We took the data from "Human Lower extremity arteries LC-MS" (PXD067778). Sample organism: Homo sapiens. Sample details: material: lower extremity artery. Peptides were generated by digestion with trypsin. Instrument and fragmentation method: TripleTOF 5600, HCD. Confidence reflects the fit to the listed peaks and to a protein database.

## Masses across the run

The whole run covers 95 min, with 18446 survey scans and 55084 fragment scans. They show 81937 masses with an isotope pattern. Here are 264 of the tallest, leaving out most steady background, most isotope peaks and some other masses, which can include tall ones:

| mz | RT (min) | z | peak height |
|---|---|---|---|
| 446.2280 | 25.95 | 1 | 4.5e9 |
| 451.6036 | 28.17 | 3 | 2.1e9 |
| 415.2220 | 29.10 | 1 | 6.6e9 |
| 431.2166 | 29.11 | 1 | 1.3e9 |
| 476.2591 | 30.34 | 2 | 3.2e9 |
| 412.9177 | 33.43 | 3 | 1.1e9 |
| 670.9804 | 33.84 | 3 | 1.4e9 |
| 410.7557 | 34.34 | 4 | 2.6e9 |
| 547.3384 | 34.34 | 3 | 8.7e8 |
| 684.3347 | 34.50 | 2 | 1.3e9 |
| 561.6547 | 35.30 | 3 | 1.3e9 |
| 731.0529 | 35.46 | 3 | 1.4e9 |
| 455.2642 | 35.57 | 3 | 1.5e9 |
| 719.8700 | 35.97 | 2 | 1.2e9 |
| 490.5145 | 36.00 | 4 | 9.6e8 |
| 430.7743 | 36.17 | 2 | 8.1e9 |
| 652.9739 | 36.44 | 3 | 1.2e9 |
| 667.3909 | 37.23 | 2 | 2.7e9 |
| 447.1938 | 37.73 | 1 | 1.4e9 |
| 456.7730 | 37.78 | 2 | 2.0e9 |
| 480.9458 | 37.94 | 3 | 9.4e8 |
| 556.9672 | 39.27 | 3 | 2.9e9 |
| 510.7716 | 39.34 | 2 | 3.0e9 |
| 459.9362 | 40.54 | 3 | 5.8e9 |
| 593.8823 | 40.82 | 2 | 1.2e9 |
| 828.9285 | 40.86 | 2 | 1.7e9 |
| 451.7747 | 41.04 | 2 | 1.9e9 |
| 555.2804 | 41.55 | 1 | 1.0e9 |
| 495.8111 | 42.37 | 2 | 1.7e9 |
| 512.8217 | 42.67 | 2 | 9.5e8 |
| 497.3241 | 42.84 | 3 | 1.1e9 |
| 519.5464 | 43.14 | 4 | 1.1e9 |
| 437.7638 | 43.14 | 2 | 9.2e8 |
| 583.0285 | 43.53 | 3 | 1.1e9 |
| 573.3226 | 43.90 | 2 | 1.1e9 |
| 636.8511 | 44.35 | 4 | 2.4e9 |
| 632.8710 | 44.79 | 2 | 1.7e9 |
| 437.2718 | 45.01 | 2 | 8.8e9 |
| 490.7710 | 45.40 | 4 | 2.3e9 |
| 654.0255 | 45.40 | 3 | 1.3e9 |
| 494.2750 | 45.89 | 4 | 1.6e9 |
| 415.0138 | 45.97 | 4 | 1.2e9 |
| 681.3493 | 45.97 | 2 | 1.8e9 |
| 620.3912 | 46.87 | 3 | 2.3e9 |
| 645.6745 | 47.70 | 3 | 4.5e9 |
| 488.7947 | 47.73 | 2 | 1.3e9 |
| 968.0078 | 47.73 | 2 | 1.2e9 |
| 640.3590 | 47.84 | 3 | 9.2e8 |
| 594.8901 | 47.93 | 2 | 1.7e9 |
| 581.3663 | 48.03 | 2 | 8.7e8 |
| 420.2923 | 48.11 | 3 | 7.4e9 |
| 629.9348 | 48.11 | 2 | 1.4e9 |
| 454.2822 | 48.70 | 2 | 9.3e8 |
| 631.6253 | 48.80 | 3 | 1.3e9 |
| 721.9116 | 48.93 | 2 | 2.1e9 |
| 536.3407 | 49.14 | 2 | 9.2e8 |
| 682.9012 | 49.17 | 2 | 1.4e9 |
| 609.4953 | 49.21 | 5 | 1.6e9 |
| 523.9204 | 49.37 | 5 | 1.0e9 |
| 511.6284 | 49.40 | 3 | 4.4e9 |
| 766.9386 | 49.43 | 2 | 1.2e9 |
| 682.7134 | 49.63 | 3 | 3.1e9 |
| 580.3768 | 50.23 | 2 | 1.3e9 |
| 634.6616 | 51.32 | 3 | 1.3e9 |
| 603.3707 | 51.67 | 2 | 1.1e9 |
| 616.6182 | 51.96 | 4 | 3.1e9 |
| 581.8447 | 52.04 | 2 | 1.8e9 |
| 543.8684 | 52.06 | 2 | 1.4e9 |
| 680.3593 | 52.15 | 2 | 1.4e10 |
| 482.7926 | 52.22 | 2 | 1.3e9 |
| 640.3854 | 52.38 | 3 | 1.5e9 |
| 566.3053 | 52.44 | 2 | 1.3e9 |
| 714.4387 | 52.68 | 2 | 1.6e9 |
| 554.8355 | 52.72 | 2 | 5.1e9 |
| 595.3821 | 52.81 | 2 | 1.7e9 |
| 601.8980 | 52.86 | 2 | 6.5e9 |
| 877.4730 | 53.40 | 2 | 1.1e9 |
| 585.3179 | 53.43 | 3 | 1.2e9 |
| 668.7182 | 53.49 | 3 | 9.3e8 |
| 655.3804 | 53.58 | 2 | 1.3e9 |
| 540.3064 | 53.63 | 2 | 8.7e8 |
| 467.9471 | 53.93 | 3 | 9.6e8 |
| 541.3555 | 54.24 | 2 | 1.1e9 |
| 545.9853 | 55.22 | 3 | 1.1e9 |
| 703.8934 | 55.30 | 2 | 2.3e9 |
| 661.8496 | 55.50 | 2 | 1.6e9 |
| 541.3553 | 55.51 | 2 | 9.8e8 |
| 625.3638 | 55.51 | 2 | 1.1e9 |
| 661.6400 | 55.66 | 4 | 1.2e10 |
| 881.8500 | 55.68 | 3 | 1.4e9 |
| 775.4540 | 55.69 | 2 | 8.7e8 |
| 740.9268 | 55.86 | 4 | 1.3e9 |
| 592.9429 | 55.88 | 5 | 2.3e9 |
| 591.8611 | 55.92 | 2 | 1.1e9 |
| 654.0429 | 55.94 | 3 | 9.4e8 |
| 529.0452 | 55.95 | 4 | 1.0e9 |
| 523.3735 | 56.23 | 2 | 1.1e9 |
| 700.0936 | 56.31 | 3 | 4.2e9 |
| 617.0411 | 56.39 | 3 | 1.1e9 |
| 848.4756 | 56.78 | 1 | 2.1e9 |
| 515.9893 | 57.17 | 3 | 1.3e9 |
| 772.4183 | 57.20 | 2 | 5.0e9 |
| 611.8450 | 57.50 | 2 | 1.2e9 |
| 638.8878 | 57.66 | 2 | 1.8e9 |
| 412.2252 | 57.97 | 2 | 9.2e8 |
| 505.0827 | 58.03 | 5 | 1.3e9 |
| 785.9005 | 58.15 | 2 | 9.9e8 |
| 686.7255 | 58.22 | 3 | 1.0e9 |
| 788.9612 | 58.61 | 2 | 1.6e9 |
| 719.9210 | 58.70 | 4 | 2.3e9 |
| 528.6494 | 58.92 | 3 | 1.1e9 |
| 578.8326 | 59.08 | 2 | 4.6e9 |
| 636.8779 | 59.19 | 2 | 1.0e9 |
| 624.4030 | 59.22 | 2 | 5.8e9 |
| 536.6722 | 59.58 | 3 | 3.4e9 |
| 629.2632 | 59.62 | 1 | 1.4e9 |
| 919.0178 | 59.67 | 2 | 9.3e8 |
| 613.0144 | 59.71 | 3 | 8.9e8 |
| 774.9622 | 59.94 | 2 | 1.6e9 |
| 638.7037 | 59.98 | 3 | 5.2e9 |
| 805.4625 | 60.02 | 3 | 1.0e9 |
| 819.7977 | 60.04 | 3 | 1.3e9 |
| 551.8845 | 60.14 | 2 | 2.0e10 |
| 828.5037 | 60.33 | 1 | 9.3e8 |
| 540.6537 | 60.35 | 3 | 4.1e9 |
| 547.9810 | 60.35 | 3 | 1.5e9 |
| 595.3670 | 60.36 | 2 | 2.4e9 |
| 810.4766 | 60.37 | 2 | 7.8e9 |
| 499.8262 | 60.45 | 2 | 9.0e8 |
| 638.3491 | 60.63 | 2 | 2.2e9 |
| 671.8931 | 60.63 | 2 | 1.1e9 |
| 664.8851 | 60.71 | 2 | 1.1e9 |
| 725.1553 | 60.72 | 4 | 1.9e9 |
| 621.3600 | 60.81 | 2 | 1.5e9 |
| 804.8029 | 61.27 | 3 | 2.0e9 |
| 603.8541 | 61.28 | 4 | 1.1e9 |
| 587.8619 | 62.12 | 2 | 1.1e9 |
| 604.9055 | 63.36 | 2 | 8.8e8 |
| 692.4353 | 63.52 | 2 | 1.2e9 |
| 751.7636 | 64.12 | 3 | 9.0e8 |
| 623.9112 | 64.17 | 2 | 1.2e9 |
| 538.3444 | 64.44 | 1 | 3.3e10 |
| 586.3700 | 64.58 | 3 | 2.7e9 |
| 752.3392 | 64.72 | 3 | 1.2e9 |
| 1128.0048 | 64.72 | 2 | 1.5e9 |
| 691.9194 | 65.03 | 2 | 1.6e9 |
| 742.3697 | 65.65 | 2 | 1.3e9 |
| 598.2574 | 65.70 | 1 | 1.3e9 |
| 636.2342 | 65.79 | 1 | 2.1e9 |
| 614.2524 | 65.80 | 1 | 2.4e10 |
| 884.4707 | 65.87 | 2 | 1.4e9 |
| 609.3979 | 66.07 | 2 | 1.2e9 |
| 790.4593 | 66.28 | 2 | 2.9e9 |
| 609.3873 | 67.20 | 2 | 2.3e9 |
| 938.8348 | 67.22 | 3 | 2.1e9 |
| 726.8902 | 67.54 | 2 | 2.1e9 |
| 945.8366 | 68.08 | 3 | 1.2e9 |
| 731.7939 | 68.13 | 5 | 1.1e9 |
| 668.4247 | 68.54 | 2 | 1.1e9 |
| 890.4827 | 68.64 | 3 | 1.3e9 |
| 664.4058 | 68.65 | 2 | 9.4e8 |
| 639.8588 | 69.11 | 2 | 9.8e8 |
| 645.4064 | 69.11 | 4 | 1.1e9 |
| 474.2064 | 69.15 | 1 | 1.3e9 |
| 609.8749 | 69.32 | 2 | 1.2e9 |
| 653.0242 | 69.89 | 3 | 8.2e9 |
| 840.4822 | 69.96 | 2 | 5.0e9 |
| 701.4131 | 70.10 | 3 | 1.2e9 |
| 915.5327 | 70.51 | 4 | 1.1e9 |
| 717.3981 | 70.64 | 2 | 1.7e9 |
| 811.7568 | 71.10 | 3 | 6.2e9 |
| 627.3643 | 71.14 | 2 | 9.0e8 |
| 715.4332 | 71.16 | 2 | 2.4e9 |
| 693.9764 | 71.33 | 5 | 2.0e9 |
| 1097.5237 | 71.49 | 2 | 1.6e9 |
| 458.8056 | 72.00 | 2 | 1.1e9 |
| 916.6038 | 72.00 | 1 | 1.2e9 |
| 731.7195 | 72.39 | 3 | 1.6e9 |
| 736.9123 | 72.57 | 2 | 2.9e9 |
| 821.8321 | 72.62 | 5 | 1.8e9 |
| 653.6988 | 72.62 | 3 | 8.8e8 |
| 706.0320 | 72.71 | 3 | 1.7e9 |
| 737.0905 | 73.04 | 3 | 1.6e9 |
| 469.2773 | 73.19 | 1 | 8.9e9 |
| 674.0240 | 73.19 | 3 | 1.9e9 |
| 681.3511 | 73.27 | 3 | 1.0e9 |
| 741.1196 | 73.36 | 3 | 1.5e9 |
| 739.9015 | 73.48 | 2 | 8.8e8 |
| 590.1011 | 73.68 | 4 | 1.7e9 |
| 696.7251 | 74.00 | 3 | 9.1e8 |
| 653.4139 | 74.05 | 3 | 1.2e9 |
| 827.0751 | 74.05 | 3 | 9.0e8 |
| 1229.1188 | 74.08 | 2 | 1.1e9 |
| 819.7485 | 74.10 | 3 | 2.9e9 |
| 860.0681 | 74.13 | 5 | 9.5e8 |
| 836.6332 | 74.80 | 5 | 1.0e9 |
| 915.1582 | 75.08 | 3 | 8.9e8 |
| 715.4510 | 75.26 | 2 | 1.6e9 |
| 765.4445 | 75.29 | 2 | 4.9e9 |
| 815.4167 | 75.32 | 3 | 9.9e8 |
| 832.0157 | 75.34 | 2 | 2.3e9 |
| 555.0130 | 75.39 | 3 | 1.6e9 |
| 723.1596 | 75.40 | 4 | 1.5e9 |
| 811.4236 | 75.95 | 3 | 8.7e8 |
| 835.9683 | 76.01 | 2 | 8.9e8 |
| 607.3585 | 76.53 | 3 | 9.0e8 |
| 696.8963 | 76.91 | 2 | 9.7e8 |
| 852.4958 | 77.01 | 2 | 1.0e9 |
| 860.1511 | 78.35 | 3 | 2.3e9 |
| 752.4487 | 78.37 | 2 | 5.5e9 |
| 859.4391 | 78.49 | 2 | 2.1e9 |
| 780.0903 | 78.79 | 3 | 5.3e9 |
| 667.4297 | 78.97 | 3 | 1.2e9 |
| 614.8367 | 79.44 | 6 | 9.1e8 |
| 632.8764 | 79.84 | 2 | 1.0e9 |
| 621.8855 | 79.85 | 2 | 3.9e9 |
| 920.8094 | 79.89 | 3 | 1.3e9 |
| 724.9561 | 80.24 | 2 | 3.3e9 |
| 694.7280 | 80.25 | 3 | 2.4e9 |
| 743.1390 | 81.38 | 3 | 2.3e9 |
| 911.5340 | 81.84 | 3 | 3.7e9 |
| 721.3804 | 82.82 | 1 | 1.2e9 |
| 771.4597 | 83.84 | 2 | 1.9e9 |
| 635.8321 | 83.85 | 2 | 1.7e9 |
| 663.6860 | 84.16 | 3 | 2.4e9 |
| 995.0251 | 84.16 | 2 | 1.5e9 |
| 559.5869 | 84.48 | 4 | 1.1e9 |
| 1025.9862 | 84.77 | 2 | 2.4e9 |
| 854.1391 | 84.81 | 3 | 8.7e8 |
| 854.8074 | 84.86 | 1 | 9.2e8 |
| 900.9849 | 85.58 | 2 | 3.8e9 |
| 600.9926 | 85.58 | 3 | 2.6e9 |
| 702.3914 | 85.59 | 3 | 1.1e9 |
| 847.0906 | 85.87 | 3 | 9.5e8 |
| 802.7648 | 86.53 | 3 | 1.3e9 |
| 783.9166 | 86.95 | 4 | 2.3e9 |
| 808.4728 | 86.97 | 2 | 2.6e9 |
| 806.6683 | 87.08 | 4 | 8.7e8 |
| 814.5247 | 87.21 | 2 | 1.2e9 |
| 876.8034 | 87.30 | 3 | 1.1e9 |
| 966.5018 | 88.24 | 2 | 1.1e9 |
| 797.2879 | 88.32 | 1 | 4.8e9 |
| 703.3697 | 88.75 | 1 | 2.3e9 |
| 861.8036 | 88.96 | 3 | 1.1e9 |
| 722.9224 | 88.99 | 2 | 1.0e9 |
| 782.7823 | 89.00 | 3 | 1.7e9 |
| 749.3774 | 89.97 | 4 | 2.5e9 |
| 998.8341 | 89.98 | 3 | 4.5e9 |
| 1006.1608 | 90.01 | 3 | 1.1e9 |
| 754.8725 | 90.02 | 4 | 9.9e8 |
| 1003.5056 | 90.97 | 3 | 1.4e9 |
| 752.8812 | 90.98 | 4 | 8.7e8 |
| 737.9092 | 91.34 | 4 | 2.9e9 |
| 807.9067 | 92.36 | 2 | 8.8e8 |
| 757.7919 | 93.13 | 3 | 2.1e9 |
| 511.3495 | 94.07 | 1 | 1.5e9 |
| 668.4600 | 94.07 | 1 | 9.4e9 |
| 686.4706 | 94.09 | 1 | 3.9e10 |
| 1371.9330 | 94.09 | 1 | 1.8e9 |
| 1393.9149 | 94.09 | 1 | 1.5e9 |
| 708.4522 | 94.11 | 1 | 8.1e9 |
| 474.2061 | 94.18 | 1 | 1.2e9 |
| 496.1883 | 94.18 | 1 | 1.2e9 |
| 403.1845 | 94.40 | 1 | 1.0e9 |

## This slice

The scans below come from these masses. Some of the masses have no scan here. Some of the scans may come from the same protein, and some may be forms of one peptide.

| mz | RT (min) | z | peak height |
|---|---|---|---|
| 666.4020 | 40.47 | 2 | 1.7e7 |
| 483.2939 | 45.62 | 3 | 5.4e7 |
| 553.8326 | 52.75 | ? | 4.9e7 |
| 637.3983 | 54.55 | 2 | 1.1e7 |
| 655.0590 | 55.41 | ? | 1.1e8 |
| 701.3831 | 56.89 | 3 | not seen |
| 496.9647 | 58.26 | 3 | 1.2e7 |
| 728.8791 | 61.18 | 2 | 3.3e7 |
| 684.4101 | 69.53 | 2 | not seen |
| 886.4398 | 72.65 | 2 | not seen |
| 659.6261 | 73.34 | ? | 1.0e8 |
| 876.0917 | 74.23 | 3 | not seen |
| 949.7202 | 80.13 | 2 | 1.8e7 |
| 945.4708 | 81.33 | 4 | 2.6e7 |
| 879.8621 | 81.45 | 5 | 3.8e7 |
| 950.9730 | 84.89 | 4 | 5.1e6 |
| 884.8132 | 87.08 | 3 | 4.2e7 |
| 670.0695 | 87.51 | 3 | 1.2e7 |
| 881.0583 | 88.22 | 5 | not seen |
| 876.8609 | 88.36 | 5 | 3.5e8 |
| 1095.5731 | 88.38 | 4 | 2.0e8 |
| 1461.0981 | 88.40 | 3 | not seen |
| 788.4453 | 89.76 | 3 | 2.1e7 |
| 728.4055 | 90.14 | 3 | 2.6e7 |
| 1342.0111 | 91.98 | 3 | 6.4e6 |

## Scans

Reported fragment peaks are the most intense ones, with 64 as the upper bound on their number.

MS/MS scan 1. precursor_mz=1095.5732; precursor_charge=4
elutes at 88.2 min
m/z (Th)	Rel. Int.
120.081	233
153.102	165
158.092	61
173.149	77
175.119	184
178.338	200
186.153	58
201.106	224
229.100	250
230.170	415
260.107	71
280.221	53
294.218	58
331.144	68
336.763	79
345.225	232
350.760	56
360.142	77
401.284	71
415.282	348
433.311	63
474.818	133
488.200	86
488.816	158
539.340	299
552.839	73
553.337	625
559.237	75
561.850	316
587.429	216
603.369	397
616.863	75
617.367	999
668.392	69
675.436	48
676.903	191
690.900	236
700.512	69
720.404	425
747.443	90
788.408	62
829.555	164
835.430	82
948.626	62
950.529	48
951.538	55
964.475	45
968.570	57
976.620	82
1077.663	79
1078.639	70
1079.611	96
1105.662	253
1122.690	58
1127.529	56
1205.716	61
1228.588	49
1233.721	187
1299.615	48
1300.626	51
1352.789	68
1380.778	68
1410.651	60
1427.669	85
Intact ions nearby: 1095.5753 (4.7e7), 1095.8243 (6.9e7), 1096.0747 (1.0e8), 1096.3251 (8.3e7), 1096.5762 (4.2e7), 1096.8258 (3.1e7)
Candidate peptides:
#1 [TMT6plex]-K[TMT6plex]IEFEQFLPMMQAISNNK[TMT6plex]DQATYEDFVEGLR	99%
Protein: Myosin light chain 1/3, skeletal muscle isoform (MYL1, P05976)
Assignments:
  175.119 y1 +R
  345.225 y3 +GL
  720.404 y6 +FVE
  835.430 y7 +D
  964.475 y8 +E
  1127.529 y9 +Y
  1228.588 y10 +T
  1299.615 y11 +A
  1427.669 y12 +Q
  587.429 b1 +[TMT6plex]-K[TMT6plex]
  294.218 b1^2
  700.512 b2 +I
  350.760 b2^2
  829.555 b3 +E
  415.282 b3^2
  976.620 b4 +F
  488.816 b4^2
  1105.662 b5 +E
  553.337 b5^2
  1233.721 b6 +Q
  617.367 b6^2
  690.900 b7^2 +F
  747.443 b8^2 +L
  158.092 y1-NH3
  1410.651 y12-NH3
  948.626 a4
  201.106 int PM-CO
  229.100 int PM
  260.107 int MQ
  331.144 int MQA
  360.142 int PMM
  488.200 int PMMQ
  559.237 int PMMQA
  120.081 F immonium
  230.170 intact tag
  1300.626 y11 13C

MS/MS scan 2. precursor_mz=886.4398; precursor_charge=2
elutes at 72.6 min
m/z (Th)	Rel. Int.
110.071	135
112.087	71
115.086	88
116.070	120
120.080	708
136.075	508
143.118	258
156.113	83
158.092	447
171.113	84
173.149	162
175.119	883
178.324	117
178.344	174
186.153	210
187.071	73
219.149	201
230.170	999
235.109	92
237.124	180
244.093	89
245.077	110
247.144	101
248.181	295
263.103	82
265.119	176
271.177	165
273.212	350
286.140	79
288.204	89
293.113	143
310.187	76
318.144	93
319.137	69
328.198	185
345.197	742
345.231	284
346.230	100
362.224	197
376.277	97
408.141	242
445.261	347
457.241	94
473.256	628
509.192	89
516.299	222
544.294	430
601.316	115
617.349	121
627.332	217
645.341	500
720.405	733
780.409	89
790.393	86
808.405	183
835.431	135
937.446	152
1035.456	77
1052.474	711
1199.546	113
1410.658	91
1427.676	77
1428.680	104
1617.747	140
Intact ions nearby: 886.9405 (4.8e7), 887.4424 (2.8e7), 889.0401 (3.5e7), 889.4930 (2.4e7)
Compared with scan 1, this peptide measures about 2607.40 Da lighter. The peaks in common include that scan's y1, y6 and y7.
Candidate peptides:
#1 [TMT6plex]-DQATYEDFVEGLR	99%
Protein: Myosin light chain 1/3, skeletal muscle isoform (MYL1, P05976)
Assignments:
  175.119 y1 +R
  288.204 y2 +L
  720.405 y6
  835.431 y7 +D
  345.197 b1 +[TMT6plex]-D
  473.256 b2 +Q
  544.294 b3 +A
  645.341 b4 +T
  808.405 b5 +Y
  937.446 b6 +E
  1052.474 b7 +D
  1199.546 b8 +F
  158.092 y1-NH3
  271.177 y2-NH3
  328.198 y3-NH3
  457.241 y4-NH3
  1410.658 y12-NH3
  627.332 b4-H2O
  790.393 b5-H2O
  1035.456 b7-NH3
  445.261 a2
  516.299 a3
  617.349 a4
  780.409 a5
  143.118 int GL-CO
  171.113 int GL
  187.071 int EG
  219.149 int FV-CO
  235.109 int DF-CO
  237.124 int TY-CO
  245.077 int ED
  247.144 int FV
  263.103 int DF
  265.119 int TY
  286.140 int VEG
  293.113 int YE
  408.141 int YED
  509.192 int TYED
  112.087 R-NH3 immonium
  120.080 F immonium
  136.075 Y immonium
  230.170 intact tag

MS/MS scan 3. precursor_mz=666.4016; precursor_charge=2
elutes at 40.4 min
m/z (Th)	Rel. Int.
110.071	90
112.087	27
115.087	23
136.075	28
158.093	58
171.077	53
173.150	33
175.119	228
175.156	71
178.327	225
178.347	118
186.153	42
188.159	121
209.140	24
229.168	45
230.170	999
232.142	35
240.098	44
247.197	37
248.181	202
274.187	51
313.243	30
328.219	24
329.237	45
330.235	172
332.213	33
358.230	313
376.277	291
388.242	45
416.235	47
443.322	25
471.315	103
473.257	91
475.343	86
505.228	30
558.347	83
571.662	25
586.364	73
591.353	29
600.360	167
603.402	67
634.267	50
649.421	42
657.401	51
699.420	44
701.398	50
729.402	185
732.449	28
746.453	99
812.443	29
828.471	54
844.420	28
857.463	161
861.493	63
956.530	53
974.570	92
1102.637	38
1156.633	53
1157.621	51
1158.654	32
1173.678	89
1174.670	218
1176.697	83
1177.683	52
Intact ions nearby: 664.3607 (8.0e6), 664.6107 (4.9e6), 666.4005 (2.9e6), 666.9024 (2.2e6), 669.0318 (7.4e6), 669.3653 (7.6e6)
Candidate peptides:
#1 [TMT6plex]-QLEEQVK[TMT6plex]	99%
Protein: KN motif and ankyrin repeat domain-containing protein 2 (KANK2, Q63ZY3)
Assignments:
  376.277 y1 +K[TMT6plex]
  475.343 y2 +V
  603.402 y3 +Q
  732.449 y4 +E
  861.493 y5 +E
  974.570 y6 +L
  358.230 b1 +[TMT6plex]-Q
  471.315 b2 +L
  600.360 b3 +E
  729.402 b4 +E
  857.463 b5 +Q
  956.530 b6 +V
  330.235 a1
  443.322 a2
  657.401 precursor-H2O^2
  230.170 intact tag

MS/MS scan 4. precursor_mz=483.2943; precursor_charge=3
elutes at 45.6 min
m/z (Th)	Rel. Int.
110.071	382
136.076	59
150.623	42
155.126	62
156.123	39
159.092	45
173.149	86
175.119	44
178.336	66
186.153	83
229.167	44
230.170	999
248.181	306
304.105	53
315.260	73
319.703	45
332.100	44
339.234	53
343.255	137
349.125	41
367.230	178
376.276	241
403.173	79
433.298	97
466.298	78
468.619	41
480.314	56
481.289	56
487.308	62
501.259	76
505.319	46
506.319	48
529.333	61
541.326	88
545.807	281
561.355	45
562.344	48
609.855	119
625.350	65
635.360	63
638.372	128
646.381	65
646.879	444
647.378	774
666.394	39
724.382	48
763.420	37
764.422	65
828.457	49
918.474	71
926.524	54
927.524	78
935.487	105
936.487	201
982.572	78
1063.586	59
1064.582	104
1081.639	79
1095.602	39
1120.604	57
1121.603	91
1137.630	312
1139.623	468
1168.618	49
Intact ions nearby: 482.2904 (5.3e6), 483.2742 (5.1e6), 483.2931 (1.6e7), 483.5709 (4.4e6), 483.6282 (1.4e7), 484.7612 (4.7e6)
Candidate peptides: unassigned

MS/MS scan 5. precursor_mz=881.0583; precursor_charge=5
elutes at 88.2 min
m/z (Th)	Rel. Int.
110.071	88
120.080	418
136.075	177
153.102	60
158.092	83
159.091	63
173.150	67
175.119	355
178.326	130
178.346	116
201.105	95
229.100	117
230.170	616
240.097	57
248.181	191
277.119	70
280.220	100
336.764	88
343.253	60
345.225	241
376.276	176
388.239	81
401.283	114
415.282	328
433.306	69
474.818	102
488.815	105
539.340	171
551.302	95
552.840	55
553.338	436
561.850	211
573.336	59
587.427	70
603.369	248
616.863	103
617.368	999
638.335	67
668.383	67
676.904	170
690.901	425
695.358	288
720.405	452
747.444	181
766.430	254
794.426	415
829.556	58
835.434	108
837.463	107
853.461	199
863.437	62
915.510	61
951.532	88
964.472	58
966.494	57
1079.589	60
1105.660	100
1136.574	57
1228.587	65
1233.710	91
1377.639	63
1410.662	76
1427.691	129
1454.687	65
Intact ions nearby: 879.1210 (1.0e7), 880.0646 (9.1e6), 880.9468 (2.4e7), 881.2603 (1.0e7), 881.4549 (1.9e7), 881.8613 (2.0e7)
Against scan 1, the neutral mass is about 21.99 Da heavier. Recurring here: that scan's b8^2, y1, y3, y6, y7, y8, y10 and y12.
Candidate peptides:
#1 [TMT6plex]-K[TMT6plex]IEFEQFLPMMQAISNNK[TMT6plex]DQATYEDFVEGLR and a sodium ion in place of a proton (+21.982 Da), position not fixed by the fragments	90%
Protein: Myosin light chain 1/3, skeletal muscle isoform (MYL1, P05976)
Assignments:
  175.119 y1 +R
  345.225 y3 +GL
  573.336 y5 +VE
  720.405 y6 +F
  835.434 y7 +D
  964.472 y8 +E
  1228.587 y10 +TY
  1427.691 y12 +QA
  1454.687 y23^2
  587.427 b1 +[TMT6plex]-K[TMT6plex]
  829.556 b3 +IE
  415.282 b3^2
  488.815 b4^2 +F
  1105.660 b5 +E
  553.338 b5^2
  617.368 b6^2 +Q
  690.901 b7^2 +F
  747.444 b8^2 +L
  158.092 y1-NH3
  1410.662 y12-NH3
  201.105 int PM-CO
  229.100 int PM
  277.119 int EF
  120.080 F immonium
  136.075 Y immonium
  230.170 intact tag

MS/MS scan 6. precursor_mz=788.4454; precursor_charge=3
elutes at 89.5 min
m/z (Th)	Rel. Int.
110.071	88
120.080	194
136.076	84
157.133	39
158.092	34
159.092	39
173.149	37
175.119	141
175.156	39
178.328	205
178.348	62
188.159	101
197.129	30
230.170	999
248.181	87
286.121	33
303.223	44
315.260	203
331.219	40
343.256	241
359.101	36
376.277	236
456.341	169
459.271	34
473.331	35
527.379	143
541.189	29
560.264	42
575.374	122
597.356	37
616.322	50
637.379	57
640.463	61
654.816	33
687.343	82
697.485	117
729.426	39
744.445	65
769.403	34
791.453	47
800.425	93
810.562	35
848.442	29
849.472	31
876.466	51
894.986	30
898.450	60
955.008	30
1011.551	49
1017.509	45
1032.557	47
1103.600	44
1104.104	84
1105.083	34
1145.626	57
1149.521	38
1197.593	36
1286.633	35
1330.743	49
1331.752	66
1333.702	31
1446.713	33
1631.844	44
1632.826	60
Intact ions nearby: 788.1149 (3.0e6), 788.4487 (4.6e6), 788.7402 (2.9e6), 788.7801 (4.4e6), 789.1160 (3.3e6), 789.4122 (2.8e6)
Candidate peptides: not identified

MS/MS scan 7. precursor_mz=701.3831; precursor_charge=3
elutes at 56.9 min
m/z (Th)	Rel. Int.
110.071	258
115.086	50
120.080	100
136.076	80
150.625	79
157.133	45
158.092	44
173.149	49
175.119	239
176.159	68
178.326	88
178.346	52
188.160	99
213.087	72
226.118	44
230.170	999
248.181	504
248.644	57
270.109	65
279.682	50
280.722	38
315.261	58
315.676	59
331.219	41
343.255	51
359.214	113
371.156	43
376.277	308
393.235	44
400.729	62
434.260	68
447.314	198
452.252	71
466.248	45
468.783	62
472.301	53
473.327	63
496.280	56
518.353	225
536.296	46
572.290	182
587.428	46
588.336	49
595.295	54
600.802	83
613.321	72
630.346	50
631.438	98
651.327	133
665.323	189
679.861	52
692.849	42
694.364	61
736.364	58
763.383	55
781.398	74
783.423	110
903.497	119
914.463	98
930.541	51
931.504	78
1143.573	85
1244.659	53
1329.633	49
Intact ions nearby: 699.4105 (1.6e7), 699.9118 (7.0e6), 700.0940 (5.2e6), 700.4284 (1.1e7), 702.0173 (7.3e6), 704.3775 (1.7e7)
Candidate peptides:
#1 [TMT6plex]-ERDLGMPDGEAALAAK[TMT6plex]	99%
Protein: KN motif and ankyrin repeat domain-containing protein 2 (KANK2, Q63ZY3)
Assignments:
  376.277 y1 +K[TMT6plex]
  447.314 y2 +A
  518.353 y3 +A
  631.438 y4 +L
  359.214 b1 +[TMT6plex]-E
  630.346 b3 +RD
  315.676 b3^2
  400.729 b5^2 +LG
  466.248 b6^2 +M
  1143.573 b8 +PD
  572.290 b8^2
  600.802 b9^2 +G
  1329.633 b10 +E
  665.323 b10^2
  736.364 b12^2 +AA
  613.321 b3-NH3
  783.423 b5-NH3
  914.463 b6-NH3
  331.219 a1
  270.109 int PDG
  230.170 intact tag

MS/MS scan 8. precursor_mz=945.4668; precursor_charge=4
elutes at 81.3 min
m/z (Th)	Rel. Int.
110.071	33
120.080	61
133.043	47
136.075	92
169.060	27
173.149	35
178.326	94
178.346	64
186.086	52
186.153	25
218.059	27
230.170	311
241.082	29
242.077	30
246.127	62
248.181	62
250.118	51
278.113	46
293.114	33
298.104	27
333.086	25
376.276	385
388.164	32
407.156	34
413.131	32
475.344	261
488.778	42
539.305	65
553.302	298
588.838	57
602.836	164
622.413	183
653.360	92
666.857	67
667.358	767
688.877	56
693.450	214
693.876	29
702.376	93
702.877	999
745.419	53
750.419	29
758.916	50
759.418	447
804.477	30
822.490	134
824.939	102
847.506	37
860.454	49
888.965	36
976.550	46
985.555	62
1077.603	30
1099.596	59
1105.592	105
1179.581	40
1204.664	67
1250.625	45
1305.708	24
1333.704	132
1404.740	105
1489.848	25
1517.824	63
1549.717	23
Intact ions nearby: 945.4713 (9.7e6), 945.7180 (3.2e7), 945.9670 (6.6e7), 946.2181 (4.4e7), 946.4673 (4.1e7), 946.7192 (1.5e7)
Candidate peptides:
#1 [TMT6plex]-MK[TMT6plex]EEEVEALMAGQEDSNGC[Carbamidomethyl]INYEAFVK[TMT6plex]	99%
Protein: Myosin light chain 1/3, skeletal muscle isoform (MYL1, P05976)
Assignments:
  376.276 y1 +K[TMT6plex]
  475.344 y2 +V
  622.413 y3 +F
  693.450 y4 +A
  822.490 y5 +E
  985.555 y6 +Y
  1099.596 y7 +N
  847.506 b3 +[TMT6plex]-MK[TMT6plex]E
  976.550 b4 +E
  488.778 b4^2
  1105.592 b5 +E
  553.302 b5^2
  1204.664 b6 +V
  602.836 b6^2
  1333.704 b7 +E
  667.358 b7^2
  1404.740 b8 +A
  702.877 b8^2
  1517.824 b9 +L
  759.418 b9^2
  824.939 b10^2 +M
  860.454 b11^2 +A
  888.965 b12^2 +G
  804.477 y5-H2O
  693.876 b8-H2O^2
  750.419 b9-H2O^2
  1077.603 a5
  1305.708 a7
  186.086 int GQ
  218.059 int GC[Carbamidomethyl]
  250.118 int NY-CO
  278.113 int NY
  293.114 int YE
  388.164 int C[Carbamidomethyl]IN
  407.156 int NYE
  120.080 F immonium
  133.043 C(cam) immonium
  136.075 Y immonium
  230.170 intact tag

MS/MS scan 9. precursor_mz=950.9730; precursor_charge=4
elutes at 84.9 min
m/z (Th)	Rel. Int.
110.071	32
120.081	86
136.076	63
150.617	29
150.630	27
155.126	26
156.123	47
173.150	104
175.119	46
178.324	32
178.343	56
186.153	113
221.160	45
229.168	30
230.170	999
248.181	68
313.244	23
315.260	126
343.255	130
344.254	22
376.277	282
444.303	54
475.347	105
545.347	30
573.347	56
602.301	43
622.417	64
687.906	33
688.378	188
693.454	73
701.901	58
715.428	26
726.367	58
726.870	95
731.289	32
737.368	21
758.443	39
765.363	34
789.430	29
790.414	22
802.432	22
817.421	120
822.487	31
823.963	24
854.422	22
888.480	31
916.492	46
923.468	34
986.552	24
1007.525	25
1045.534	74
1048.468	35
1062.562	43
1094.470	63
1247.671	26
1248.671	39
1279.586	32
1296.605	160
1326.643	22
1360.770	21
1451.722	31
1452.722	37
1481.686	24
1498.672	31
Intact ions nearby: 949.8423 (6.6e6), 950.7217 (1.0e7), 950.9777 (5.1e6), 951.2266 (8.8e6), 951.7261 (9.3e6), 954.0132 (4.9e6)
Candidate peptides:
#1 [TMT6plex]-MK[TMT6plex]EEEVEALMAGQEDSNGC[Carbamidomethyl]INYEAFVK[TMT6plex] plus a sodium ion in place of a proton (+21.982 Da), site not determined	40%
Protein: Myosin light chain 1/3, skeletal muscle isoform (MYL1, P05976), if the peptide is right
Assignments:
  376.277 y1 +K[TMT6plex]
  475.347 y2 +V
  622.417 y3 +F
  693.454 y4 +A
  1451.722 y10
  726.367 y10^2
  120.081 F immonium
  136.076 Y immonium
  230.170 intact tag
  726.870 y10^2 13C
  1452.722 y10 13C

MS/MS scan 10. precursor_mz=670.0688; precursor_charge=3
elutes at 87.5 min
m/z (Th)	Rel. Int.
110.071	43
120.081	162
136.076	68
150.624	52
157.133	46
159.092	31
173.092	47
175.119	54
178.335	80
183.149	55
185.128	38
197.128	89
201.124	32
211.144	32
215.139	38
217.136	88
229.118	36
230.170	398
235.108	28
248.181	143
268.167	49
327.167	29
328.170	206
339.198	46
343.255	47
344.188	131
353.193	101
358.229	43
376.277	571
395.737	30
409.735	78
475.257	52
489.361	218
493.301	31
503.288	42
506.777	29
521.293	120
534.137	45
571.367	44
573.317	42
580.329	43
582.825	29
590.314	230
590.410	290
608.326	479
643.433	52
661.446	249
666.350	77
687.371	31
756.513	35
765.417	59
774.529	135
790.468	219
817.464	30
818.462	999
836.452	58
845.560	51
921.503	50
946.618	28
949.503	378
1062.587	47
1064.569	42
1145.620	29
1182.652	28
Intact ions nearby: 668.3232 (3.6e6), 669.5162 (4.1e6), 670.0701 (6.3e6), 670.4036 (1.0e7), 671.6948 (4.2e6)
Candidate peptides:
#1 [TMT6plex]-AGYSPIMLTALATLK[TMT6plex]	99%
Protein: KN motif and ankyrin repeat domain-containing protein 2 (KANK2, Q63ZY3)
Assignments:
  376.277 y1 +K[TMT6plex]
  489.361 y2 +L
  590.410 y3 +T
  661.446 y4 +A
  774.529 y5 +L
  845.560 y6 +A
  946.618 y7 +T
  358.229 b2 +[TMT6plex]-AG
  521.293 b3 +Y
  608.326 b4 +S
  818.462 b6 +PI
  949.503 b7 +M
  1062.587 b8 +L
  643.433 y4-H2O
  756.513 y5-H2O
  503.288 b3-H2O
  590.314 b4-H2O
  687.371 b5-H2O
  1145.620 b9-H2O
  493.301 a3
  580.329 a4
  790.468 a6
  921.503 a7
  157.133 int AL-CO
  173.092 int TA
  183.149 int PI-CO
  185.128 int AL
  197.128 int LT-H2O
  211.144 int PI
  215.139 int LT
  136.076 Y immonium
  230.170 intact tag

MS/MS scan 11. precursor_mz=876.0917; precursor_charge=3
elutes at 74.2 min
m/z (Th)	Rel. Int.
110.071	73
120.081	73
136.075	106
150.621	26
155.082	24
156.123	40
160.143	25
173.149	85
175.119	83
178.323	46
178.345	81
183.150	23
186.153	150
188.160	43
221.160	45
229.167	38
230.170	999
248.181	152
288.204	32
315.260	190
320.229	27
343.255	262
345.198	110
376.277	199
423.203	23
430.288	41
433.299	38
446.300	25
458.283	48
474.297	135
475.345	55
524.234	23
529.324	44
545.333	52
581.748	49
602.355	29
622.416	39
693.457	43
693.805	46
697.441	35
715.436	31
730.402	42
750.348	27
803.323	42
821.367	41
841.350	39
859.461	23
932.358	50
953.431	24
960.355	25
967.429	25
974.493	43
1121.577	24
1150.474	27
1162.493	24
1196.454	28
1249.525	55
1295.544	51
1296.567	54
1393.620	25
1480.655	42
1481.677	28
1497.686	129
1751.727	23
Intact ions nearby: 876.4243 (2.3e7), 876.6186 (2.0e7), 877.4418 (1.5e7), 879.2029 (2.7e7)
Relative to scan 8, this peptide measures about 1152.58 Da lighter. The peaks in common include scan 8's y1, y2, y3 and y4.
Candidate peptides:
#1 [TMT6plex]-LMAGQEDSNGC[Carbamidomethyl]INYEAFVK[TMT6plex] plus a sodium ion in place of a proton (+21.982 Da), site not determined	90%
Protein: Myosin light chain 1/3, skeletal muscle isoform (MYL1, P05976) (or a close relative)
Assignments:
  376.277 y1 +K[TMT6plex]
  475.345 y2 +V
  622.416 y3 +F
  693.457 y4 +A
  1121.577 y7 +NYE[Cation:Na]
  343.255 b1 +[TMT6plex]-L
  474.297 b2 +M
  545.333 b3 +A
  602.355 b4 +G
  859.461 b6 +QE
  974.493 b7 +D
  315.260 a1
  446.300 a2
  120.081 F immonium
  136.075 Y immonium
  230.170 intact tag

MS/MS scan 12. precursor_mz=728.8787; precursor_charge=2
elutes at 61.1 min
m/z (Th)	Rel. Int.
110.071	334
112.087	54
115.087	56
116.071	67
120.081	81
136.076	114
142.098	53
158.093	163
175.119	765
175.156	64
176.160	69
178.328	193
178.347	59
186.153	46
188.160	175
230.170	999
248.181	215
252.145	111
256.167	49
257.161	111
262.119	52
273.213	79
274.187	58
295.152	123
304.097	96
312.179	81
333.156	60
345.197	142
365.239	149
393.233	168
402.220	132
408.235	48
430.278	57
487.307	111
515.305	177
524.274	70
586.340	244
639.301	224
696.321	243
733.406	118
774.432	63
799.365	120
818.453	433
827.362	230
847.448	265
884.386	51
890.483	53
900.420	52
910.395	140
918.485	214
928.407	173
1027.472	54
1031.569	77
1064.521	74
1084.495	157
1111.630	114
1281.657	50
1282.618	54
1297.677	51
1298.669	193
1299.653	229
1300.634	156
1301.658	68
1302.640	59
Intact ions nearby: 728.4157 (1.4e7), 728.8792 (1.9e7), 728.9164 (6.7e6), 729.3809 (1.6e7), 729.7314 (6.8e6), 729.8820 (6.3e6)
Candidate peptides:
#1 [TMT6plex]-YMDGMTVGVVR	99%
Protein: Fibulin-1 (FBLN1, P23142)
Assignments:
  175.119 y1 +R
  274.187 y2 +V
  430.278 y4 +GV
  818.453 y8
  1064.521 y10 +MD
  393.233 b1 +[TMT6plex]-Y
  524.274 b2 +M
  639.301 b3 +D
  696.321 b4 +G
  827.362 b5 +M
  928.407 b6 +T
  1027.472 b7 +V
  1084.495 b8 +G
  1282.618 b10 +VV
  158.093 y1-NH3
  257.161 y2-NH3
  910.395 b6-H2O
  365.239 a1
  799.365 a5
  900.420 a6
  256.167 int VGV
  304.097 int MDG
  112.087 R-NH3 immonium
  136.076 Y immonium
  230.170 intact tag

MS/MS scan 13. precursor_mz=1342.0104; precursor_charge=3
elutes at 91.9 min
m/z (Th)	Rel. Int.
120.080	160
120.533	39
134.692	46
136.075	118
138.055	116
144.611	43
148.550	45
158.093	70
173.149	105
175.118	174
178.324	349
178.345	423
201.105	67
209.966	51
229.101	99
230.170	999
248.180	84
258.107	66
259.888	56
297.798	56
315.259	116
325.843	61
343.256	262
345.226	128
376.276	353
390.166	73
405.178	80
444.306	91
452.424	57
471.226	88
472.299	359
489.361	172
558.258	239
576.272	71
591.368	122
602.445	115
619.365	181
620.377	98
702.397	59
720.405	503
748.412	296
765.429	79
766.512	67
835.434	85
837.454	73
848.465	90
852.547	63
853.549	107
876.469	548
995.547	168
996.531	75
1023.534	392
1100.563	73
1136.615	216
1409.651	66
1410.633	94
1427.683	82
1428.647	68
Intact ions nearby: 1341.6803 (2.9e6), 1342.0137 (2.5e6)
Candidate peptides:
#1 [TMT6plex]-IEFEQFLPMMQAISNNK[TMT6plex]DQATYEDFVEGLR picked at isotope +2	85%
Protein: Myosin light chain 1/3, skeletal muscle isoform (MYL1, P05976)
Assignments:
  175.118 y1 +R
  345.226 y3 +GL
  720.405 y6 +FVE
  835.434 y7 +D
  1427.683 y12
  343.256 b1 +[TMT6plex]-I
  472.299 b2 +E
  619.365 b3 +F
  748.412 b4 +E
  876.469 b5 +Q
  1023.534 b6 +F
  1136.615 b7 +L
  158.093 y1-NH3
  702.397 y6-H2O
  315.259 a1
  444.306 a2
  591.368 a3
  995.547 a6
  201.105 int PM-CO
  229.101 int PM
  258.107 int EQ
  405.178 int FEQ
  120.080 F immonium
  136.075 Y immonium
  230.170 intact tag

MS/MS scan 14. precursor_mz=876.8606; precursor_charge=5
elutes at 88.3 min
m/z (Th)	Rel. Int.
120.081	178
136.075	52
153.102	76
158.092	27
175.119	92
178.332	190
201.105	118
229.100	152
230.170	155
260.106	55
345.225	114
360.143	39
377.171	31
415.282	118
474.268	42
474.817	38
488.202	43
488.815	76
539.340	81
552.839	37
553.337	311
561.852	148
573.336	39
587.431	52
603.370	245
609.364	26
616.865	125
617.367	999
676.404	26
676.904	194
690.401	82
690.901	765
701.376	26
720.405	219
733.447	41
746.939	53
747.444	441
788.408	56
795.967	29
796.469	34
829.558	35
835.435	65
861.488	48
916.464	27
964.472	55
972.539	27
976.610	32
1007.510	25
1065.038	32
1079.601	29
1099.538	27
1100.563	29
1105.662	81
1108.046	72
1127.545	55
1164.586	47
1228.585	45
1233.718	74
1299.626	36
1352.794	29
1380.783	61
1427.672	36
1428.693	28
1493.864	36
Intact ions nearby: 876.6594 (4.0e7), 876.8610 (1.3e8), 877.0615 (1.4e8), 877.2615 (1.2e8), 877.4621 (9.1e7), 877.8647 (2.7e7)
Candidate peptides:
#1 [TMT6plex]-K[TMT6plex]IEFEQFLPMMQAISNNK[TMT6plex]DQATYEDFVEGLR picked at isotope +1	98%
Protein: Myosin light chain 1/3, skeletal muscle isoform (MYL1, P05976)
Assignments:
  175.119 y1 +R
  345.225 y3 +GL
  474.268 y4 +E
  573.336 y5 +V
  720.405 y6 +F
  835.435 y7 +D
  964.472 y8 +E
  1127.545 y9 +Y
  1228.585 y10 +T
  1299.626 y11 +A
  1427.672 y12 +Q
  1007.510 y15^2 +NK[TMT6plex]D
  1108.046 y17^2 +SN
  1164.586 y18^2 +I
  587.431 b1 +[TMT6plex]-K[TMT6plex]
  829.558 b3 +IE
  415.282 b3^2
  488.815 b4^2 +F
  1105.662 b5 +E
  553.337 b5^2
  1233.718 b6 +Q
  617.367 b6^2
  1380.783 b7 +F
  690.901 b7^2
  1493.864 b8 +L
  747.444 b8^2
  795.967 b9^2 +P
  861.488 b10^2 +M
  158.092 y1-NH3
  1099.538 y17-NH3^2
  1352.794 a7
  201.105 int PM-CO
  229.100 int PM
  260.106 int MQ
  360.143 int PMM
  488.202 int PMMQ
  701.376 int NNK[TMT6plex]D
  120.081 F immonium
  136.075 Y immonium
  230.170 intact tag
  796.469 b9^2 13C

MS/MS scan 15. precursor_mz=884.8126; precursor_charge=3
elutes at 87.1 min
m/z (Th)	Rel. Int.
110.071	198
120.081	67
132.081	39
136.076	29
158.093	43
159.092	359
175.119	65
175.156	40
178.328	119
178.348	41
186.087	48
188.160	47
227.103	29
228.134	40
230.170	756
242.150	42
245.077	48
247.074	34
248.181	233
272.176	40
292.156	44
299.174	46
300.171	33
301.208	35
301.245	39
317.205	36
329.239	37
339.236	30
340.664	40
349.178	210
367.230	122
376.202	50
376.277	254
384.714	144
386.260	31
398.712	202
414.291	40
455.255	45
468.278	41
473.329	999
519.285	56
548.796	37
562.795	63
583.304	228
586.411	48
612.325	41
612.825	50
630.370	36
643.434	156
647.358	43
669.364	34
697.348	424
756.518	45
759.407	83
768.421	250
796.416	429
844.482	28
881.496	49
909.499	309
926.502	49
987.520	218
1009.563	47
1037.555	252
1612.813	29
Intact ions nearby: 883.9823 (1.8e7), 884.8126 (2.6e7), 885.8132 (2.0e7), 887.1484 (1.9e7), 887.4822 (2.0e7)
Candidate peptides:
#1 [TMT6plex]-HTDNVIQWLNAMDEIGLPK[TMT6plex]	99%
Protein: Ras GTPase-activating-like protein IQGAP1 (IQGAP1, P46940)
Assignments:
  376.277 y1 +K[TMT6plex]
  473.329 y2 +P
  586.411 y3 +L
  643.434 y4 +G
  756.518 y5 +I
  367.230 b1 +[TMT6plex]-H
  468.278 b2 +T
  583.304 b3 +D
  292.156 b3^2
  697.348 b4 +N
  349.178 b4^2
  796.416 b5 +V
  398.712 b5^2
  909.499 b6 +I
  455.255 b6^2
  1037.555 b7 +Q
  519.285 b7^2
  612.325 b8^2 +W
  340.664 b4-NH3^2
  339.236 a1
  768.421 a5
  1009.563 a7
  158.093 int NA-CO
  186.087 int NA
  228.134 int LN
  242.150 int IQ
  245.077 int DE
  247.074 int MD
  272.176 int WL-CO
  299.174 int LNA
  300.171 int WL
  110.071 H immonium
  159.092 W immonium
  230.170 intact tag
  612.825 b8^2 13C

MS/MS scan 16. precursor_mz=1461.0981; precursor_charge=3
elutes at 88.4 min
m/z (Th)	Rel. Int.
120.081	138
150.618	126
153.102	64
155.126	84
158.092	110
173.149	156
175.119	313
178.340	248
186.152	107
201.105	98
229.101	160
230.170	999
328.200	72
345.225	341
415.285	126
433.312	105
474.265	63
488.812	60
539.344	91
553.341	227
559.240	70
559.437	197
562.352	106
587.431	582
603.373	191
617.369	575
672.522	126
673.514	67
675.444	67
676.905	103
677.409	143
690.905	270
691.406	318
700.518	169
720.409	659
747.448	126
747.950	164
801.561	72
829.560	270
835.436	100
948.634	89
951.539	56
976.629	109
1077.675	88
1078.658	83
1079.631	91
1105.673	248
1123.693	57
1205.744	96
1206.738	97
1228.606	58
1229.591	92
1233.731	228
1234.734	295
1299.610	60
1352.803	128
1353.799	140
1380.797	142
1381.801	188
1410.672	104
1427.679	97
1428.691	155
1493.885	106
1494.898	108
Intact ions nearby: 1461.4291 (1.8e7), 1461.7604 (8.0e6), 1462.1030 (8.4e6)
Candidate peptides:
#1 [TMT6plex]-K[TMT6plex]IEFEQFLPMMQAISNNK[TMT6plex]DQATYEDFVEGLR picked at isotope +2	95%
Protein: Myosin light chain 1/3, skeletal muscle isoform (MYL1, P05976)
Assignments:
  175.119 y1 +R
  345.225 y3 +GL
  474.265 y4 +E
  720.409 y6 +FV
  835.436 y7 +D
  1228.606 y10 +TYE
  1427.679 y12 +QA
  587.431 b1 +[TMT6plex]-K[TMT6plex]
  700.518 b2 +I
  829.560 b3 +E
  415.285 b3^2
  976.629 b4 +F
  488.812 b4^2
  1105.673 b5 +E
  553.341 b5^2
  1233.731 b6 +Q
  617.369 b6^2
  1380.797 b7 +F
  690.905 b7^2
  1493.885 b8 +L
  747.448 b8^2
  158.092 y1-NH3
  328.200 y3-NH3
  1410.672 y12-NH3
  559.437 a1
  672.522 a2
  801.561 a3
  948.634 a4
  1077.675 a5
  1205.744 a6
  1352.803 a7
  201.105 int PM-CO
  229.101 int PM
  559.240 int PMMQA
  120.081 F immonium
  230.170 intact tag
  691.406 b7^2 13C
  747.950 b8^2 13C
  1206.738 a6 13C
  1234.734 b6 13C
  1353.799 a7 13C
  1381.801 b7 13C
  1428.691 y12 13C
  1494.898 b8 13C

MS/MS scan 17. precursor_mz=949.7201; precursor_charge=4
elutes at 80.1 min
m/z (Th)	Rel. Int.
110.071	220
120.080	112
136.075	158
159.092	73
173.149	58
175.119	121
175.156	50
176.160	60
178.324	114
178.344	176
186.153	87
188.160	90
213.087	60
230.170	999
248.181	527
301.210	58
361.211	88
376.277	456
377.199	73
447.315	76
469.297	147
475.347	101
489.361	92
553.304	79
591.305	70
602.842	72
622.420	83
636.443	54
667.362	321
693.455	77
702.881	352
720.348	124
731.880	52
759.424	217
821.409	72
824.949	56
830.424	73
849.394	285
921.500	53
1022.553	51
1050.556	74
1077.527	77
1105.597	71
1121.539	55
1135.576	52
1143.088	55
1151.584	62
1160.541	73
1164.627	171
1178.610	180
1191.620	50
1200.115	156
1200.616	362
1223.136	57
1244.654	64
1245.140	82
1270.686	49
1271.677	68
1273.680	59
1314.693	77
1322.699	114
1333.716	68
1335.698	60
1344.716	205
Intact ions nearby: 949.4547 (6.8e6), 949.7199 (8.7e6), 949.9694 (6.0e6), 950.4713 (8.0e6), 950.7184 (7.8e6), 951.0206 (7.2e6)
Candidate peptides:
#1 [TMT6plex]-MK[TMT6plex]EEEVEALM[Oxidation]AGQEDSNGC[Carbamidomethyl]INYEAFVK[TMT6plex] picked at isotope +1	75%
#2 [TMT6plex]-MK[TMT6plex]EEEVEALM[Oxidation]AGQEDSN[Deamidated]GC[Carbamidomethyl]INYEAFVK[TMT6plex]	10%
Either deamidation, or the instrument picked a heavier isotope.
Protein: Myosin light chain 1/3, skeletal muscle isoform (MYL1, P05976)
Assignments, assuming the first:
  376.277 y1 +K[TMT6plex]
  475.347 y2 +V
  622.420 y3 +F
  693.455 y4 +A
  361.211 b1 +[TMT6plex]-M
  1105.597 b5
  553.304 b5^2
  602.842 b6^2 +V
  1333.716 b7 +E
  667.362 b7^2
  702.881 b8^2 +A
  759.424 b9^2 +L
  120.080 F immonium
  136.075 Y immonium
  230.170 intact tag

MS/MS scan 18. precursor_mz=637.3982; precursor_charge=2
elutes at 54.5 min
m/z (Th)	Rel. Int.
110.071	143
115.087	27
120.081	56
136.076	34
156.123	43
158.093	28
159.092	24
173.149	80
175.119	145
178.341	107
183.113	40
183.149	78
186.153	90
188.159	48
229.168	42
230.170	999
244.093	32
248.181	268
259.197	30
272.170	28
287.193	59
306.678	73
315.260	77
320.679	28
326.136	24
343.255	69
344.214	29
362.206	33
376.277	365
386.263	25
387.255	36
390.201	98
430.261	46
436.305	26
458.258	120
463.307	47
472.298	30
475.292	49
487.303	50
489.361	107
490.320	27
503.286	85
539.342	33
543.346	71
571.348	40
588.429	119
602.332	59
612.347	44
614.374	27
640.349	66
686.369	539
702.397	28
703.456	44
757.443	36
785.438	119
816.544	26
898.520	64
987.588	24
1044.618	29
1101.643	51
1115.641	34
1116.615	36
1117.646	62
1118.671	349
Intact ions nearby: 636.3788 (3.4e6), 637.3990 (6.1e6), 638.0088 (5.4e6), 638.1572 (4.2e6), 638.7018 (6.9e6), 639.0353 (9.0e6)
Candidate peptides:
#1 [TMT6plex]-GGNLDVLK[TMT6plex]	99%
Protein: Ankyrin repeat domain-containing protein 1 (ANKRD1, Q15327)
Assignments:
  376.277 y1 +K[TMT6plex]
  489.361 y2 +L
  588.429 y3 +V
  703.456 y4 +D
  816.544 y5 +L
  287.193 b1 +[TMT6plex]-G
  344.214 b2 +G
  458.258 b3 +N
  686.369 b5 +LD
  785.438 b6 +V
  898.520 b7 +L
  259.197 a1
  430.261 a3
  757.443 a6
  230.170 intact tag

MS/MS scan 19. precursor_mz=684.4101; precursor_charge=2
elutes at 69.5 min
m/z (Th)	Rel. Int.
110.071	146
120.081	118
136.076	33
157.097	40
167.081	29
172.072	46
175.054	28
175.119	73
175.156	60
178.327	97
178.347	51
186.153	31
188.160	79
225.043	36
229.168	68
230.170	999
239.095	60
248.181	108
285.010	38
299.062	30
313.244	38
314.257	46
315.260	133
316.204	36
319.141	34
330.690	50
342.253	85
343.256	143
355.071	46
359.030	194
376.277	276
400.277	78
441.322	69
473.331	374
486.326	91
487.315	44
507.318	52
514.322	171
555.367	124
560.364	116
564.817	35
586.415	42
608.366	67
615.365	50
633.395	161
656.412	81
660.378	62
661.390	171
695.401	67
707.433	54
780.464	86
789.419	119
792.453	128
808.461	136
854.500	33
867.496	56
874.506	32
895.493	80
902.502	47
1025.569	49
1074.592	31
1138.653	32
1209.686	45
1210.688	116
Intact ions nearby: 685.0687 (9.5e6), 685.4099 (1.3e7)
Candidate peptides:
#1 [TMT6plex]-LGNFFSPK[TMT6plex]	99%
Protein: Ras GTPase-activating-like protein IQGAP1 (IQGAP1, P46940)
Assignments:
  376.277 y1 +K[TMT6plex]
  473.331 y2 +P
  560.364 y3 +S
  707.433 y4 +F
  854.500 y5 +F
  1025.569 y7 +GN
  343.256 b1 +[TMT6plex]-L
  400.277 b2 +G
  514.322 b3 +N
  661.390 b4 +F
  808.461 b5 +F
  895.493 b6 +S
  315.260 a1
  486.326 a3
  633.395 a4
  780.464 a5
  867.496 a6
  319.141 int GNF
  120.081 F immonium
  230.170 intact tag

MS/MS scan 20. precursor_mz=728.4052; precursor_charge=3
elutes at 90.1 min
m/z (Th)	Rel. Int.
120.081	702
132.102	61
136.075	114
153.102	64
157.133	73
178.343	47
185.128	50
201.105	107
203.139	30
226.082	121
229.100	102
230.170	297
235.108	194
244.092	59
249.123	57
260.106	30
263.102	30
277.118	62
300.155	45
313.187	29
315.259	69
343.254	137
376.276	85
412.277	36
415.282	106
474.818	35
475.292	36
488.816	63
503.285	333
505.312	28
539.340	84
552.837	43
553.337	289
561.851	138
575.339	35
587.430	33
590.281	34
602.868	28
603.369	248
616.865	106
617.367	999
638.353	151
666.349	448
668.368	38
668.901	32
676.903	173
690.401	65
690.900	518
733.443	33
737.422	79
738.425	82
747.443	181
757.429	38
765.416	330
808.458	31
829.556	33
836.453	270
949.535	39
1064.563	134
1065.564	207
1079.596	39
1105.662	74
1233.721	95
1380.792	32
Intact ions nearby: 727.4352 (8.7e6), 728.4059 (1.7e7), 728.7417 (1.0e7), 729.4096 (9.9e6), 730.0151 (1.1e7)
Against scan 1, the neutral mass is about 2196.07 Da lighter. Recurring here: that scan's b3^2, b4^2, b5, b5^2, b6, b6^2, b7^2 and b8^2.
Candidate peptides:
#1 [TMT6plex]-K[TMT6plex]IEFEQFLPMMQAI	99%
Protein: Myosin light chain 1/3, skeletal muscle isoform (MYL1, P05976)
Assignments:
  132.102 y1 +I
  203.139 y2 +A
  587.430 b1 +[TMT6plex]-K[TMT6plex]
  829.556 b3 +IE
  415.282 b3^2
  488.816 b4^2 +F
  1105.662 b5 +E
  553.337 b5^2
  1233.721 b6 +Q
  617.367 b6^2
  1380.792 b7 +F
  690.900 b7^2
  747.443 b8^2 +L
  185.128 y2-H2O
  313.187 y3-H2O
  120.081 F immonium
  230.170 intact tag

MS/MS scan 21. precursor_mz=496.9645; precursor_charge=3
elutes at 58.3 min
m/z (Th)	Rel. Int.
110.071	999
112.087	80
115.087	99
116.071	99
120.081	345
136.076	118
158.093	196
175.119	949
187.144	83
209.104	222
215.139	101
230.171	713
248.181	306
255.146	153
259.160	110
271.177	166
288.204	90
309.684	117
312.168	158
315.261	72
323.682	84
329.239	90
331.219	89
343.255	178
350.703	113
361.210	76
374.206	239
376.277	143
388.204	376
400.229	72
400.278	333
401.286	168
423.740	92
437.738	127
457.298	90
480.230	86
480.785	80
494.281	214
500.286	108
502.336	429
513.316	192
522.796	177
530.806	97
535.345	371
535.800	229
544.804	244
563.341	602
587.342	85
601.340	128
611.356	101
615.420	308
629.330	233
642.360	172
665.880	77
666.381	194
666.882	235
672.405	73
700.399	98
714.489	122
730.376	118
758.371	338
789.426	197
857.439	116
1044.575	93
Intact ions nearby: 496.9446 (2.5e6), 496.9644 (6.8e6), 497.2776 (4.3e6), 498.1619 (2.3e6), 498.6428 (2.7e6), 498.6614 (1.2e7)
Candidate peptides:
#1 [TMT6plex]-MREEVITLIR	99%
Protein: Ras GTPase-activating-like protein IQGAP1 (IQGAP1, P46940)
Assignments:
  175.119 y1 +R
  288.204 y2 +I
  401.286 y3 +L
  502.336 y4 +T
  615.420 y5 +I
  714.489 y6 +V
  361.210 b1 +[TMT6plex]-M
  259.160 b2^2 +R
  323.682 b3^2 +E
  388.204 b4^2 +E
  437.738 b5^2 +V
  494.281 b6^2 +I
  544.804 b7^2 +T
  601.340 b8^2 +L
  158.093 y1-NH3
  271.177 y2-NH3
  500.286 b2-NH3
  629.330 b3-NH3
  758.371 b4-NH3
  857.439 b5-NH3
  535.800 b7-H2O^2
  112.087 R-NH3 immonium
  230.171 intact tag
Further peaks fit a co-eluting peptide: [TMT6plex]-LGYHFELAGPR (3+, m/z 496.94): y4 400.229, b2 400.278, y5 513.316, b3 563.341, y6 642.360, b4 700.399, y7 789.426

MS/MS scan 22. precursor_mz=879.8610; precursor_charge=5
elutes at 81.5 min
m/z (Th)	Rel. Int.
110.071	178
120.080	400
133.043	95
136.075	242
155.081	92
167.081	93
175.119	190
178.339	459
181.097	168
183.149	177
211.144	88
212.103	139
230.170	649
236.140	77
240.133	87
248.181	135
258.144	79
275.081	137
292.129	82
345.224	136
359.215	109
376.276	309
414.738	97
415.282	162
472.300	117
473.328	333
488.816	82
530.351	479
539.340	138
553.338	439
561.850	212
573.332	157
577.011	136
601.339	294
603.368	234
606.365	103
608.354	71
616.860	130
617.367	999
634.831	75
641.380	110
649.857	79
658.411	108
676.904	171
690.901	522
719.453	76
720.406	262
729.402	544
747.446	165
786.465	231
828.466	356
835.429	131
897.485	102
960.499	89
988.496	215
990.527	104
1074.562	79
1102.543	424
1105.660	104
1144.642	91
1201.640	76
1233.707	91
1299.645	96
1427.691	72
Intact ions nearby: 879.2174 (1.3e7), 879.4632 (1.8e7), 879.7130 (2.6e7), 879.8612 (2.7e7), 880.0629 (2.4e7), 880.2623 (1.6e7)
Candidate peptides:
#1 [TMT6plex]-K[TMT6plex]IEFEQFLPM[Oxidation]MQAISNNK[TMT6plex]DQATYEDFVEGLR	45%
#2 [TMT6plex]-K[TMT6plex]IEFEQFLPMM[Oxidation]QAISNNK[TMT6plex]DQATYEDFVEGLR	40%
The site of the modification is ambiguous.
Protein: Myosin light chain 1/3, skeletal muscle isoform (MYL1, P05976)
Assignments, assuming the first:
  175.119 y1 +R
  345.224 y3 +GL
  573.332 y5 +VE
  720.406 y6 +F
  835.429 y7 +D
  1299.645 y11
  1427.691 y12 +Q
  415.282 b3^2 +[TMT6plex]-K[TMT6plex]IE
  488.816 b4^2 +F
  1105.660 b5 +E
  553.338 b5^2
  1233.707 b6 +Q
  617.367 b6^2
  690.901 b7^2 +F
  747.446 b8^2 +L
  608.354 b6-H2O^2
  990.527 b12-NH3^2
  120.080 F immonium
  136.075 Y immonium
  230.170 intact tag
Further peaks fit a co-eluting peptide: [TMT6plex]-ELEQVC[Carbamidomethyl]NPIISGLYQGAGGPGPGGFGAQGPK[TMT6plex] (4+, m/z 879.21): y1 376.276, b2 472.300, y2 473.328, y3 530.351, b3 601.339, y4 658.411, b4 729.402, y6 786.465, b5 828.466, b6 988.496, b7 1102.543

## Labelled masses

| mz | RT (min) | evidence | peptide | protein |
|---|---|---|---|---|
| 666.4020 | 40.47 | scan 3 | [TMT6plex]-QLEEQVK[TMT6plex] | KANK2 |
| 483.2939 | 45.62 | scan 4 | not assigned | - |
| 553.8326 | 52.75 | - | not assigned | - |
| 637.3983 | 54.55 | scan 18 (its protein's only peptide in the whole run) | [TMT6plex]-GGNLDVLK[TMT6plex] | ANKRD1 (rests on one peptide) |
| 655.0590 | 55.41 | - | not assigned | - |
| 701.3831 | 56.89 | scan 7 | [TMT6plex]-ERDLGMPDGEAALAAK[TMT6plex] | KANK2 |
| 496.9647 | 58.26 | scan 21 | [TMT6plex]-MREEVITLIR | IQGAP1 |
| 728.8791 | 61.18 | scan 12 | [TMT6plex]-YMDGMTVGVVR | FBLN1 |
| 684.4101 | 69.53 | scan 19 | [TMT6plex]-LGNFFSPK[TMT6plex] | IQGAP1 |
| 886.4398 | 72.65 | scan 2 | [TMT6plex]-DQATYEDFVEGLR | MYL1 |
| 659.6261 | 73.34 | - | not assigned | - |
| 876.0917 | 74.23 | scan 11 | [TMT6plex]-LMAGQEDSNGC[Carbamidomethyl]INYEAFVK[TMT6plex] plus a sodium ion in place of a proton (+21.982 Da), site not determined | MYL1 (or a close relative) |
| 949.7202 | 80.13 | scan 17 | [TMT6plex]-MK[TMT6plex]EEEVEALM[Oxidation]AGQEDSNGC[Carbamidomethyl]INYEAFVK[TMT6plex] picked at isotope +1 (uncertain) | MYL1 |
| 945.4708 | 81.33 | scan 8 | [TMT6plex]-MK[TMT6plex]EEEVEALMAGQEDSNGC[Carbamidomethyl]INYEAFVK[TMT6plex] | MYL1 |
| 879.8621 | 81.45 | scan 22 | [TMT6plex]-K[TMT6plex]IEFEQFLPM[Oxidation]MQAISNNK[TMT6plex]DQATYEDFVEGLR (site uncertain) | MYL1 |
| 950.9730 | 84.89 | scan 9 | [TMT6plex]-MK[TMT6plex]EEEVEALMAGQEDSNGC[Carbamidomethyl]INYEAFVK[TMT6plex] with a sodium ion in place of a proton (+21.982 Da); the site is not settled (only a guess) | MYL1, if the peptide is right |
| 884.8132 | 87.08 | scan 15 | [TMT6plex]-HTDNVIQWLNAMDEIGLPK[TMT6plex] | IQGAP1 |
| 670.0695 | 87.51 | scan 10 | [TMT6plex]-AGYSPIMLTALATLK[TMT6plex] | KANK2 |
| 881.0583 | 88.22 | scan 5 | [TMT6plex]-K[TMT6plex]IEFEQFLPMMQAISNNK[TMT6plex]DQATYEDFVEGLR + a sodium ion in place of a proton (+21.982 Da) (site open) | MYL1 |
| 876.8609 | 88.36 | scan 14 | [TMT6plex]-K[TMT6plex]IEFEQFLPMMQAISNNK[TMT6plex]DQATYEDFVEGLR picked at isotope +1 | MYL1 |
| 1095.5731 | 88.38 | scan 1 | [TMT6plex]-K[TMT6plex]IEFEQFLPMMQAISNNK[TMT6plex]DQATYEDFVEGLR | MYL1 |
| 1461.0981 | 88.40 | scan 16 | [TMT6plex]-K[TMT6plex]IEFEQFLPMMQAISNNK[TMT6plex]DQATYEDFVEGLR picked at isotope +2 | MYL1 |
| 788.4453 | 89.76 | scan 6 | not assigned | - |
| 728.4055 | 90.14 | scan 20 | [TMT6plex]-K[TMT6plex]IEFEQFLPMMQAI | MYL1 |
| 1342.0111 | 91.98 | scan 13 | [TMT6plex]-IEFEQFLPMMQAISNNK[TMT6plex]DQATYEDFVEGLR picked at isotope +2 | MYL1 |

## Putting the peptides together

- Scans 1, 2, 5, 8, 11, 13, 14, 16, 17, 20 and 22: 6 peptides of Myosin light chain 1/3, skeletal muscle isoform (MYL1, P05976). These scans cover residues 107-137 and 163-189 of its 194 residues. 1 of the peptides could also come from a close relative. Scan 9 may belong here too.
- Scans 3, 7 and 10: 3 peptides of KN motif and ankyrin repeat domain-containing protein 2 (KANK2, Q63ZY3). These scans cover residues 201-207, 273-288 and 700-714 of its 851 residues.
- Scans 15, 19 and 21: 3 peptides of Ras GTPase-activating-like protein IQGAP1 (IQGAP1, P46940). These scans cover residues 81-88, 112-130 and 892-901 of its 1657 residues.